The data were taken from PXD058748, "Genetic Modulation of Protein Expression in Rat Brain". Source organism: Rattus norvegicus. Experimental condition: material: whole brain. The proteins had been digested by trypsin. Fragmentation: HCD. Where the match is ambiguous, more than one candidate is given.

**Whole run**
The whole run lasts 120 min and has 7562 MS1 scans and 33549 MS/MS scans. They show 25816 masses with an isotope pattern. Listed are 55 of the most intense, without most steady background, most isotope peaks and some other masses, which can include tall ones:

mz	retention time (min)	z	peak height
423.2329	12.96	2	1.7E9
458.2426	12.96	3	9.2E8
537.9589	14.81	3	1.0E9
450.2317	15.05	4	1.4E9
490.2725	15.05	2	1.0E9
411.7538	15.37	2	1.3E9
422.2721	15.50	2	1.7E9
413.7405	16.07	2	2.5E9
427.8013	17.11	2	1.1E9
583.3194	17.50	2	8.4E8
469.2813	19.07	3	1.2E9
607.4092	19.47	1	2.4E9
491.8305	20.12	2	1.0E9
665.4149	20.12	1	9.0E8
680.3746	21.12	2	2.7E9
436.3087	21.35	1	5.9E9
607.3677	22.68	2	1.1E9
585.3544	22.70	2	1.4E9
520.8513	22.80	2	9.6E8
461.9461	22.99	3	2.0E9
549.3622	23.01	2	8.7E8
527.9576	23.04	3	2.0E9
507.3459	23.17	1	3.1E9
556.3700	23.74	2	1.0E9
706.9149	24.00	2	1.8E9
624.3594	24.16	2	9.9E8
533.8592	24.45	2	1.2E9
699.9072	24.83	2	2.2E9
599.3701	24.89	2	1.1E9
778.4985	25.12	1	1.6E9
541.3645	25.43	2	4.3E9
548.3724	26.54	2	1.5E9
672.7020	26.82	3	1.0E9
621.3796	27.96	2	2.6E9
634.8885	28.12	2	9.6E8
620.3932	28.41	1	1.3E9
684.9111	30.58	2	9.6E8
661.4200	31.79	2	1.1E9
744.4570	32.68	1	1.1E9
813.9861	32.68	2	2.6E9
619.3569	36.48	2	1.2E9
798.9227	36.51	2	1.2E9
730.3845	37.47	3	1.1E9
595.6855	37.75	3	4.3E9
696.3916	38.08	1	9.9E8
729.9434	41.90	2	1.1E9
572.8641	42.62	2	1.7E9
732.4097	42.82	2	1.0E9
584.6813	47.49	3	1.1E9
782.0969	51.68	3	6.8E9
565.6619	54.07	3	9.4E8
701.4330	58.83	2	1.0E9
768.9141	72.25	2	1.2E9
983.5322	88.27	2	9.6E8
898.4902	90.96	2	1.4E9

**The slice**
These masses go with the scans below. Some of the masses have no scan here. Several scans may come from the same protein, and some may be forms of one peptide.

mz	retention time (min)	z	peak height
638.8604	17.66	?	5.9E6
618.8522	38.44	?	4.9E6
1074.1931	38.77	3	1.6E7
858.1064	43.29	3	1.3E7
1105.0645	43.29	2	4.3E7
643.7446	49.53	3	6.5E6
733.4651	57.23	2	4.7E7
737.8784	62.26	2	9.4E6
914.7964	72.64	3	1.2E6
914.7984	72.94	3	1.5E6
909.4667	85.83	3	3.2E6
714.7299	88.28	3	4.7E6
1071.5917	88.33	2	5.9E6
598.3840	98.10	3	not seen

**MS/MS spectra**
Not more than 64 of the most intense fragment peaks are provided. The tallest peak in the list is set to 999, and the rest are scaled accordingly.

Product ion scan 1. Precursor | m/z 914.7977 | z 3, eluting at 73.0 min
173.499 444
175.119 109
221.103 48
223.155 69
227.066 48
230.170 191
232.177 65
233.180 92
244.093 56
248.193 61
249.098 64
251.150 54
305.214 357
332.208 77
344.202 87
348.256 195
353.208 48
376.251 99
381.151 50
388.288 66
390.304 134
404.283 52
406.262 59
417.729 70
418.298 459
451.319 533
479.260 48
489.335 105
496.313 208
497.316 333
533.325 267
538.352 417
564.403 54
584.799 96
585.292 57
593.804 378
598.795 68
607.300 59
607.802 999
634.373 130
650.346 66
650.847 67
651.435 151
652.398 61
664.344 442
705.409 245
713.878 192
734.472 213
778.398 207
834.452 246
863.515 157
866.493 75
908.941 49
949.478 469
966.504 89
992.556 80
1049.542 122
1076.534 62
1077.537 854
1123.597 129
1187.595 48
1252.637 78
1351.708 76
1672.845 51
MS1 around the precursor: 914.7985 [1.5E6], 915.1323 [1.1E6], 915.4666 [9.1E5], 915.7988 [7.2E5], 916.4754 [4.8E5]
Candidate peptides: {"[TMTpro]-LDTAEDQHLVEMEEM[Oxidation]LSK[TMTpro]": "50%", "[TMTpro]-LDTAEDQHLVEM[Oxidation]EEMLSK[TMTpro]": "45%"}
From: CAP-Gly domain-containing linker protein 1 (Clip1, Q9JK25)
Ion assignments, taking the likeliest candidate:
  451.319 y1
  538.352 y2
  651.435 y3
  1187.595 y7
  418.298 b1
  533.325 b2
  634.373 b3
  705.409 b4
  834.452 b5
  949.478 b6
  1077.537 b7
  607.802 b8^2+
  664.344 b9^2+
  713.878 b10^2+
  778.398 b11^2+
  734.472 y4-CH4SO
  863.515 y5-CH4SO
  992.556 y6-CH4SO
  1123.597 y7-CH4SO
  585.292 y7-H2O^2+
  1252.637 y8-CH4SO
  1351.708 y9-CH4SO
  598.795 b8-H2O^2+
  390.304 a1
  1049.542 a7
  223.155 HL-CO internal
  244.093 DQ internal
  251.150 HL internal
  381.151 DQH internal
  479.260 HLVE internal
  305.214 cleaved tag

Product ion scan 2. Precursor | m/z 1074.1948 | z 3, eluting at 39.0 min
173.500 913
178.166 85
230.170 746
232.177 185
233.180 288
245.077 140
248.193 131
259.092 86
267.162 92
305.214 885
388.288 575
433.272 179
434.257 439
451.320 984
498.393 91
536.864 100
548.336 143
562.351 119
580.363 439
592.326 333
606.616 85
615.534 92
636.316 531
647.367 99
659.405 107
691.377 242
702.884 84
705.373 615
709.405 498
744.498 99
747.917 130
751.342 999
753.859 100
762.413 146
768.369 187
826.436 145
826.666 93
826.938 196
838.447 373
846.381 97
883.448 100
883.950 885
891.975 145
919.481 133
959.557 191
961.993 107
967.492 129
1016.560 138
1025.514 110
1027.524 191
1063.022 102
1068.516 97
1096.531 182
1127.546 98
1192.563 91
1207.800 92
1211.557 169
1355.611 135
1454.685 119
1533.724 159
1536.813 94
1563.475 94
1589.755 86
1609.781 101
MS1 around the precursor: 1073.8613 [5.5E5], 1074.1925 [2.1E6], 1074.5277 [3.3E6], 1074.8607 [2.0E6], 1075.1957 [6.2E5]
Candidate peptides: {"[TMTpro]-ESDDK[TMTpro]PEIEDVGSDEEEEEK[TMTpro]": "99%"}
From: Heat shock protein HSP 90-alpha (Hsp90aa1, P82995)
Ion assignments:
  451.320 y1
  580.363 y2
  709.405 y3
  838.447 y4
  967.492 y5
  1096.531 y6
  1211.557 y7
  1355.611 y9
  1454.685 y10
  434.257 b1
  636.316 b3
  751.342 b4
  592.326 b5^2+
  705.373 b7^2+
  826.436 b9^2+
  883.950 b10^2+
  961.993 b12^2+
  1063.022 b14^2+
  1127.546 b15^2+
  562.351 y2-H2O
  1068.516 parent-NH3^3+
  245.077 ED internal
  259.092 EE internal
  548.336 DK[TMTpro] internal
  659.405 K[TMTpro]PE internal
  305.214 cleaved tag
  826.938 b9^2+ isotope

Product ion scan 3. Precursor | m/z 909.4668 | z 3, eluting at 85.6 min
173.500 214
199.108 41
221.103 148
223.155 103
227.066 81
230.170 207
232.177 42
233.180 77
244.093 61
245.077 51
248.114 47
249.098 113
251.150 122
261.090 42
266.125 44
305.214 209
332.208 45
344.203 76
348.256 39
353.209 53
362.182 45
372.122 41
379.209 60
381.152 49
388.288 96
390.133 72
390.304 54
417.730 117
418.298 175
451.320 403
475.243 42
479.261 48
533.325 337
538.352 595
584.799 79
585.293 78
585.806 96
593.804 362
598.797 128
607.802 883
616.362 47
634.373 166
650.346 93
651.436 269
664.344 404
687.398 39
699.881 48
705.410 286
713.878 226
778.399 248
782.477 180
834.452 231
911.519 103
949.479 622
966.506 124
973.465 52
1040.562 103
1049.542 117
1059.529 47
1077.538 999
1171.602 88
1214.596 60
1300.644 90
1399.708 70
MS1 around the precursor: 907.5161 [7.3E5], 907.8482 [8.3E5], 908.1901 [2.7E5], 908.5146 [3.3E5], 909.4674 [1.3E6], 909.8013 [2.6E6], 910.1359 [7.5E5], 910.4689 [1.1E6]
Candidate peptides: {"[TMTpro]-LDTAEDQHLVEMEEMLSK[TMTpro]": "99%"}
From: CAP-Gly domain-containing linker protein 1 (Clip1, Q9JK25)
Ion assignments:
  451.320 y1
  538.352 y2
  651.436 y3
  782.477 y4
  911.519 y5
  1040.562 y6
  1171.602 y7
  1300.644 y8
  1399.708 y9
  418.298 b1
  533.325 b2
  634.373 b3
  705.410 b4
  834.452 b5
  949.479 b6
  1077.538 b7
  1214.596 b8
  607.802 b8^2+
  664.344 b9^2+
  713.878 b10^2+
  778.399 b11^2+
  616.362 b3-H2O
  687.398 b4-H2O
  1059.529 b7-H2O
  598.797 b8-H2O^2+
  390.304 a1
  1049.542 a7
  223.155 HL-CO internal
  227.066 ED-H2O internal
  244.093 DQ internal
  245.077 ED internal
  251.150 HL internal
  261.090 EM internal
  266.125 QH internal
  372.122 EME-H2O internal
  379.209 QHL internal
  381.152 DQH internal
  390.133 EME internal
  479.261 HLVE internal
  305.214 cleaved tag

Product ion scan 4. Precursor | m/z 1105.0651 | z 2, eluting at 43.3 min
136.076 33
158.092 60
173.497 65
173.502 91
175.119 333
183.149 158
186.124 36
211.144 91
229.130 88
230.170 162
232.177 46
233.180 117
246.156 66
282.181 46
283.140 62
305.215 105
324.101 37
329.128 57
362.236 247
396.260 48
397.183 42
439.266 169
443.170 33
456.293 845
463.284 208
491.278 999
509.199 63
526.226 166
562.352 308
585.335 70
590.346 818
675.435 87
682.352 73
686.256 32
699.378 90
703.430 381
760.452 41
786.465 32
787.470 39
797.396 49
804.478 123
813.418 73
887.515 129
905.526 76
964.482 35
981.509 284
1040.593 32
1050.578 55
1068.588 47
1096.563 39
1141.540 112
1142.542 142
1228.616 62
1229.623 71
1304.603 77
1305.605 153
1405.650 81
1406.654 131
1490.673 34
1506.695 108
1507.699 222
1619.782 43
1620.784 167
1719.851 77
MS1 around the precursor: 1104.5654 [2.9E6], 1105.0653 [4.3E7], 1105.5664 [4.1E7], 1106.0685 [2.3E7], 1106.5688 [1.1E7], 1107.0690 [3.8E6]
Candidate peptides: {"[TMTpro]-GEVITTYC[Carbamidomethyl]PANNEPIAR": "99%"}
From: Alpha-aminoadipic semialdehyde dehydrogenase (Aldh7a1, Q64057)
Ion assignments:
  175.119 y1
  246.156 y2
  456.293 y4
  585.335 y5
  699.378 y6
  813.418 y7
  981.509 y9
  1141.540 y10
  1304.603 y11
  1405.650 y12
  1506.695 y13
  1619.782 y14
  362.236 b1
  491.278 b2
  590.346 b3
  703.430 b4
  804.478 b5
  905.526 b6
  1068.588 b7
  1228.616 b8
  158.092 y1-NH3
  229.130 y2-NH3
  439.266 y4-NH3
  682.352 y6-NH3
  964.482 y9-NH3
  786.465 b5-H2O
  887.515 b6-H2O
  1050.578 b7-H2O
  463.284 a2
  562.352 a3
  675.435 a4
  1040.593 a7
  183.149 PI-CO internal
  211.144 PI internal
  282.181 PIA internal
  283.140 PAN internal
  324.101 YC[Carbamidomethyl] internal
  329.128 C[Carbamidomethyl]PA internal
  397.183 PANN internal
  443.170 C[Carbamidomethyl]PAN internal
  526.226 PANNE internal
  136.076 Imm-Y
  305.215 cleaved tag
  1142.542 y10 isotope
  1229.623 b8 isotope
  1406.654 y12 isotope

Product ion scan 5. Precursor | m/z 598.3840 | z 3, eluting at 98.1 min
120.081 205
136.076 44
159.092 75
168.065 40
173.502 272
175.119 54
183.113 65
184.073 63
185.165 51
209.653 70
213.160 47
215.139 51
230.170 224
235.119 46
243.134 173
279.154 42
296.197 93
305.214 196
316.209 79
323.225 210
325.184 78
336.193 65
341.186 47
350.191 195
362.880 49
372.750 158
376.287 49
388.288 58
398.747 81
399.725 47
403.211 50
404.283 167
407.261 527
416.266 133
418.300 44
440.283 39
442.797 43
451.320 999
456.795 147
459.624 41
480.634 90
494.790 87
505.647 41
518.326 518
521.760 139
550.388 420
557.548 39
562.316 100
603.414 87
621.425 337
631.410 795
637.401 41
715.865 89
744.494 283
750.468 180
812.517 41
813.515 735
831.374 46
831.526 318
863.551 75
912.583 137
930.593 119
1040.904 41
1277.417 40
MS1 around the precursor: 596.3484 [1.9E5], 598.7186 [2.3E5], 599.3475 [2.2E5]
Candidate peptides: {"[TMTpro]-VNLLSVLEAVK[TMTpro]": "99%"}
From: Peroxiredoxin-like 2A (Prxl2a, Q6AXX6)
Ion assignments:
  451.320 y1
  550.388 y2
  621.425 y3
  750.468 y4
  863.551 y5
  404.283 b1
  518.326 b2
  631.410 b3
  744.494 b4
  831.526 b5
  930.593 b6
  813.515 b5-H2O
  912.583 b6-H2O
  376.287 a1
  603.414 a3
  185.165 VL-CO internal
  213.160 VL internal
  215.139 LE-CO internal
  243.134 LE internal
  305.214 cleaved tag

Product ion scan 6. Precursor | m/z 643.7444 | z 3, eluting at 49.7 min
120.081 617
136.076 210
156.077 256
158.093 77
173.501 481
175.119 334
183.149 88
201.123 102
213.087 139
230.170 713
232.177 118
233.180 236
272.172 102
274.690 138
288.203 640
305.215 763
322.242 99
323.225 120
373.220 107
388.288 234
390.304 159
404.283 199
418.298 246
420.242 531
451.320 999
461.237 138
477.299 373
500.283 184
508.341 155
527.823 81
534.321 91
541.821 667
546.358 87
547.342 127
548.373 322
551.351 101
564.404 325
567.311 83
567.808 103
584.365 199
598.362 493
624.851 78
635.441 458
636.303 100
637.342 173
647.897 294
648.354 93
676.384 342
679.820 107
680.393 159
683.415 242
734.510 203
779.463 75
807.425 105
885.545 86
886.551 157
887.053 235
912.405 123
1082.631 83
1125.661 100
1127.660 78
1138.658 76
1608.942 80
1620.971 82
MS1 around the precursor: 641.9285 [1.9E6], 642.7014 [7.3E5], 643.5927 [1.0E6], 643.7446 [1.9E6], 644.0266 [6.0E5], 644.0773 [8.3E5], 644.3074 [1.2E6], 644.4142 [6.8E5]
Candidate peptides: {"[TMTpro]-K[TMTpro]TDEIVALK[TMTpro]": "99%"}
From: Cyclin-dependent kinase 11B (Cdk11b, D4A3G2)
Ion assignments:
  451.320 y1
  564.404 y2
  635.441 y3
  734.510 y4
  477.299 b3^2+
  1082.631 b4
  541.821 b4^2+
  598.362 b5^2+
  647.897 b6^2+
  683.415 b7^2+
  305.215 cleaved tag

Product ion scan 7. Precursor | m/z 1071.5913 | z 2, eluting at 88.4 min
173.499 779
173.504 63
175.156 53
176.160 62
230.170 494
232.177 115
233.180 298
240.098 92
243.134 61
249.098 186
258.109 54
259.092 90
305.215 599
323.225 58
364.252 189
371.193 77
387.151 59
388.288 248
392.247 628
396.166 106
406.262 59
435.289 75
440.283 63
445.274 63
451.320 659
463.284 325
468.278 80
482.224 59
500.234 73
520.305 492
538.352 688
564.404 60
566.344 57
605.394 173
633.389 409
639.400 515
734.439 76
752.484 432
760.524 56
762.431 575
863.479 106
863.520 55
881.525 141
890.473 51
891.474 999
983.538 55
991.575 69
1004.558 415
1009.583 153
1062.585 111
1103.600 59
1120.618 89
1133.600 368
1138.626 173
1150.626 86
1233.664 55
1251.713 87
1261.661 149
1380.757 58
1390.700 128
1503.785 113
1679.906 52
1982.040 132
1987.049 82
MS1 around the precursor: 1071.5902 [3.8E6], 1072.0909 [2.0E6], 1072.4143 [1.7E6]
Candidate peptides: {"[TMTpro]-SAGLEEIEQELTSK[TMTpro]": "99%"}
From: BCAS3 microtubule associated cell migration factor (Bcas3, A0A8I6GK77)
Ion assignments:
  451.320 y1
  538.352 y2
  639.400 y3
  752.484 y4
  881.525 y5
  1009.583 y6
  1138.626 y7
  1251.713 y8
  1380.757 y9
  1679.906 y12
  392.247 b1
  463.284 b2
  520.305 b3
  633.389 b4
  762.431 b5
  891.474 b6
  1004.558 b7
  1133.600 b8
  1261.661 b9
  1390.700 b10
  1503.785 b11
  863.520 y5-H2O
  991.575 y6-H2O
  1120.618 y7-H2O
  445.274 b2-H2O
  364.252 a1
  435.289 a2
  605.394 a4
  734.439 a5
  863.479 a6
  1233.664 a9
  1062.585 parent-H2O^2+
  240.098 EQ-H2O internal
  243.134 LE internal
  258.109 EQ internal
  259.092 EE internal
  371.193 IEQ internal
  387.151 EQE internal
  500.234 EIEQ internal
  305.215 cleaved tag

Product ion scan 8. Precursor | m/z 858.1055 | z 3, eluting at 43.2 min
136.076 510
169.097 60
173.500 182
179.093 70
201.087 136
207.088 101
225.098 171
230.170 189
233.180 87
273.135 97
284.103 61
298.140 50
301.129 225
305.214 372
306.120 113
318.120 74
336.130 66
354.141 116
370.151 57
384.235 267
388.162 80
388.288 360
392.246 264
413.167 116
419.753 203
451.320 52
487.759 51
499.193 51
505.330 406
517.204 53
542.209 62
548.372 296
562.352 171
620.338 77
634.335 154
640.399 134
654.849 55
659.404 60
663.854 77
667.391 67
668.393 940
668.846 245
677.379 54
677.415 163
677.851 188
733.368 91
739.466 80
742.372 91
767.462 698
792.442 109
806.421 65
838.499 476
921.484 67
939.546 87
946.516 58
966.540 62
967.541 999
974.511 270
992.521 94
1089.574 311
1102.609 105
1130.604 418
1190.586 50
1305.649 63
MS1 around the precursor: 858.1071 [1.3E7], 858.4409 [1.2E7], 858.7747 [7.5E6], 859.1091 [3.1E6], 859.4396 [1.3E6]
Candidate peptides: {"[TMTpro]-SLYVAEYHSEPAEDEK[TMTpro]P": "99%"}
From: Probable ATP-dependent RNA helicase DDX6 (Ddx6, D3ZD73)
Ion assignments:
  548.372 y2
  677.415 y3
  792.442 y4
  921.484 y5
  992.521 y6
  1089.574 y7
  1305.649 y9
  392.246 b1
  505.330 b2
  668.393 b3
  767.462 b4
  838.499 b5
  967.541 b6
  1130.604 b7
  634.335 b8^2+
  677.851 b9^2+
  742.372 b10^2+
  659.404 y3-H2O
  974.511 y6-H2O
  487.759 y6-H2O^2+
  668.846 b9-H2O^2+
  733.368 b10-H2O^2+
  640.399 a3
  739.466 a4
  939.546 a6
  1102.609 a7
  169.097 PA internal
  201.087 AE internal
  207.088 HS-H2O internal
  225.098 HS internal
  273.135 YH-CO internal
  298.140 EPA internal
  301.129 YH internal
  336.130 HSE-H2O internal
  354.141 HSE internal
  370.151 YHS-H2O internal
  388.162 YHS internal
  413.167 PAED internal
  517.204 EYHS internal
  542.209 PAEDE internal
  562.352 EK[TMTpro] internal
  677.379 DEK[TMTpro] internal
  806.421 EDEK[TMTpro] internal
  136.076 Imm-Y
  305.214 cleaved tag

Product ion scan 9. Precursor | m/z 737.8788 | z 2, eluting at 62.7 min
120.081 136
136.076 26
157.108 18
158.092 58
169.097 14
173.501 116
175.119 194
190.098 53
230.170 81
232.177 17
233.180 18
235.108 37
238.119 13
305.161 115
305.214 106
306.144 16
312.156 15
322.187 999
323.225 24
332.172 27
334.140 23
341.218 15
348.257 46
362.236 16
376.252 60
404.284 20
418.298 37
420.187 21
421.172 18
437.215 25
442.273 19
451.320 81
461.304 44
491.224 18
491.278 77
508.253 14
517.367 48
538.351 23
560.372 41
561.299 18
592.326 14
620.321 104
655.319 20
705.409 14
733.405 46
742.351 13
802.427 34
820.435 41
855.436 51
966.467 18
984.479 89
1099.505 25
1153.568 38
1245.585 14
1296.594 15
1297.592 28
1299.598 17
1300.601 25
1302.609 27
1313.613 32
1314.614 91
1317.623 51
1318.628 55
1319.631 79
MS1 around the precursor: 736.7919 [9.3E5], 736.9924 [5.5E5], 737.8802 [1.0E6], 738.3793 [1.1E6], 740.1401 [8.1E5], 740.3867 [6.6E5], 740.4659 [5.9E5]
Candidate peptides: {"[TMTpro]-ADEISFADFR": "99%"}
From: Rab3 GTPase-activating protein catalytic subunit (Rab3gap1, F1LP59)
Ion assignments:
  175.119 y1
  322.187 y2
  437.215 y3
  508.253 y4
  655.319 y5
  742.351 y6
  855.436 y7
  984.479 y8
  1099.505 y9
  376.252 b1
  491.278 b2
  620.321 b3
  733.405 b4
  820.435 b5
  1153.568 b8
  157.108 y1-H2O
  158.092 y1-NH3
  305.161 y2-NH3
  420.187 y3-NH3
  491.224 y4-NH3
  966.467 y8-H2O
  802.427 b5-H2O
  348.257 a1
  592.326 a3
  705.409 a4
  235.108 SF internal
  306.144 SFA internal
  334.140 FAD internal
  421.172 SFAD internal
  120.081 Imm-F
  305.214 cleaved tag

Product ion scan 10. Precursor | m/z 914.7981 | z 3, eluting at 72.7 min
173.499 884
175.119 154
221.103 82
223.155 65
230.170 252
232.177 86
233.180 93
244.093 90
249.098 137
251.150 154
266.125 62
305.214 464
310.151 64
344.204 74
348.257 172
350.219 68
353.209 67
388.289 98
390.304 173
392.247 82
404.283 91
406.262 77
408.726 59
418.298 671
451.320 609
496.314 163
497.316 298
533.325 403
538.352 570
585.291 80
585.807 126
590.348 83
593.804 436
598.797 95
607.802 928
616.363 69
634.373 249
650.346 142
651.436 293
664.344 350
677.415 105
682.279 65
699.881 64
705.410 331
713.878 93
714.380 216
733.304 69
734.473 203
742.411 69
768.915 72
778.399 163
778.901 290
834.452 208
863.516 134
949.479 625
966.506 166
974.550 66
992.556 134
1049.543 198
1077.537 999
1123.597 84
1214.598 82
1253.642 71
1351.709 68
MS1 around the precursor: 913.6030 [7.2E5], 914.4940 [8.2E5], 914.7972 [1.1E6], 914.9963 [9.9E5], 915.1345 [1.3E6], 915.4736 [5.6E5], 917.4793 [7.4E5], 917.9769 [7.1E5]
Relative to scan 3, this peptide measures about 15.99 Da heavier. Shared peaks include scan 3's b8, b8^2+, b9^2+, b10^2+, b11^2+, y1, y2 and y3.
Candidate peptides: {"[TMTpro]-LDTAEDQHLVEM[Oxidation]EEMLSK[TMTpro]": "65%", "[TMTpro]-LDTAEDQHLVEMEEM[Oxidation]LSK[TMTpro]": "30%"}
From: CAP-Gly domain-containing linker protein 1 (Clip1, Q9JK25)
Ion assignments, taking the likeliest candidate:
  451.320 y1
  538.352 y2
  651.436 y3
  418.298 b1
  533.325 b2
  634.373 b3
  705.410 b4
  834.452 b5
  949.479 b6
  1077.537 b7
  1214.598 b8
  607.802 b8^2+
  664.344 b9^2+
  713.878 b10^2+
  778.399 b11^2+
  1123.597 y7-CH4SO
  585.291 y7-H2O^2+
  1351.709 y9-CH4SO
  616.363 b3-H2O
  598.797 b8-H2O^2+
  390.304 a1
  677.415 a4
  1049.543 a7
  223.155 HL-CO internal
  244.093 DQ internal
  251.150 HL internal
  266.125 QH internal
  350.219 HLV internal
  305.214 cleaved tag
  778.901 b11^2+ isotope

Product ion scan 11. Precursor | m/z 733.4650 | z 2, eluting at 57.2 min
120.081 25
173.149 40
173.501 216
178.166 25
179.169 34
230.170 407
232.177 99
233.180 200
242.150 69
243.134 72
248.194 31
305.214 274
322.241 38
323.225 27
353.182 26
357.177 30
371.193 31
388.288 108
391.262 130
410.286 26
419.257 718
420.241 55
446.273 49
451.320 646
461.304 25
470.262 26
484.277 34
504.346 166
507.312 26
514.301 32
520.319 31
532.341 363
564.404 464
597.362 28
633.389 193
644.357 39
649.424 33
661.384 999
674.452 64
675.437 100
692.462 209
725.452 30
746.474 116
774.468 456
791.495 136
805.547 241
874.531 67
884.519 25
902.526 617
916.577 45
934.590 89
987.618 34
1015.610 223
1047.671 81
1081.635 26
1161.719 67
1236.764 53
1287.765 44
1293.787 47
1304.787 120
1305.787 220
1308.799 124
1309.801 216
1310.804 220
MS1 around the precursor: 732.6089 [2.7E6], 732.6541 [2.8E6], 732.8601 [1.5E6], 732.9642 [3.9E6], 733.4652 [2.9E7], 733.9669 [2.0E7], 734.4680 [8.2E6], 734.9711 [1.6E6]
Candidate peptides: {"[TMTpro]-NLELQLK[TMTpro]": "99%"}
From: CAP-Gly domain-containing linker protein 1 (Clip1, Q9JK25)
Ion assignments:
  451.320 y1
  564.404 y2
  692.462 y3
  805.547 y4
  934.590 y5
  1047.671 y6
  419.257 b1
  532.341 b2
  661.384 b3
  774.468 b4
  902.526 b5
  1015.610 b6
  674.452 y3-H2O
  675.437 y3-NH3
  916.577 y5-H2O
  644.357 b3-NH3
  884.519 b5-H2O
  391.262 a1
  504.346 a2
  633.389 a3
  746.474 a4
  874.531 a5
  987.618 a6
  242.150 LQ internal
  243.134 LE internal
  353.182 ELQ-H2O internal
  371.193 ELQ internal
  484.277 LELQ internal
  305.214 cleaved tag

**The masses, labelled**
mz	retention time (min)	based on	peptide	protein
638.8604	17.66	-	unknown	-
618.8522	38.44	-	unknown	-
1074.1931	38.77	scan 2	[TMTpro]-ESDDK[TMTpro]PEIEDVGSDEEEEEK[TMTpro]	Hsp90aa1
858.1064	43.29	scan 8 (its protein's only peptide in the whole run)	[TMTpro]-SLYVAEYHSEPAEDEK[TMTpro]P	Ddx6 (rests on one peptide)
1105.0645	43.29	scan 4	[TMTpro]-GEVITTYC[Carbamidomethyl]PANNEPIAR	Aldh7a1
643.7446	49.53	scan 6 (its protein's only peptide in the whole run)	[TMTpro]-K[TMTpro]TDEIVALK[TMTpro]	Cdk11b (rests on one peptide)
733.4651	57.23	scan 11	[TMTpro]-NLELQLK[TMTpro]	Clip1
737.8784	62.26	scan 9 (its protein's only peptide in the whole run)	[TMTpro]-ADEISFADFR	Rab3gap1 (rests on one peptide)
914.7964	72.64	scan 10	[TMTpro]-LDTAEDQHLVEM[Oxidation]EEMLSK[TMTpro] (site uncertain)	Clip1
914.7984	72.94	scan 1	[TMTpro]-LDTAEDQHLVEMEEM[Oxidation]LSK[TMTpro] (site uncertain)	Clip1
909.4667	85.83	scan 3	[TMTpro]-LDTAEDQHLVEMEEMLSK[TMTpro]	Clip1
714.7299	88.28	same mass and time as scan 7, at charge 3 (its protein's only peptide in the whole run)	[TMTpro]-SAGLEEIEQELTSK[TMTpro]	Bcas3 (rests on one peptide)
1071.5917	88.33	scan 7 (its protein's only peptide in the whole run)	[TMTpro]-SAGLEEIEQELTSK[TMTpro]	Bcas3 (rests on one peptide)
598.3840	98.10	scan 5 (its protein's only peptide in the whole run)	[TMTpro]-VNLLSVLEAVK[TMTpro]	Prxl2a (rests on one peptide)

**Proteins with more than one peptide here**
- Scans 1, 3, 10 and 11: 2 peptides of CAP-Gly domain-containing linker protein 1 (Clip1, Q9JK25). These scans cover residues 705-722 and 1169-1175 of its 1320 residues.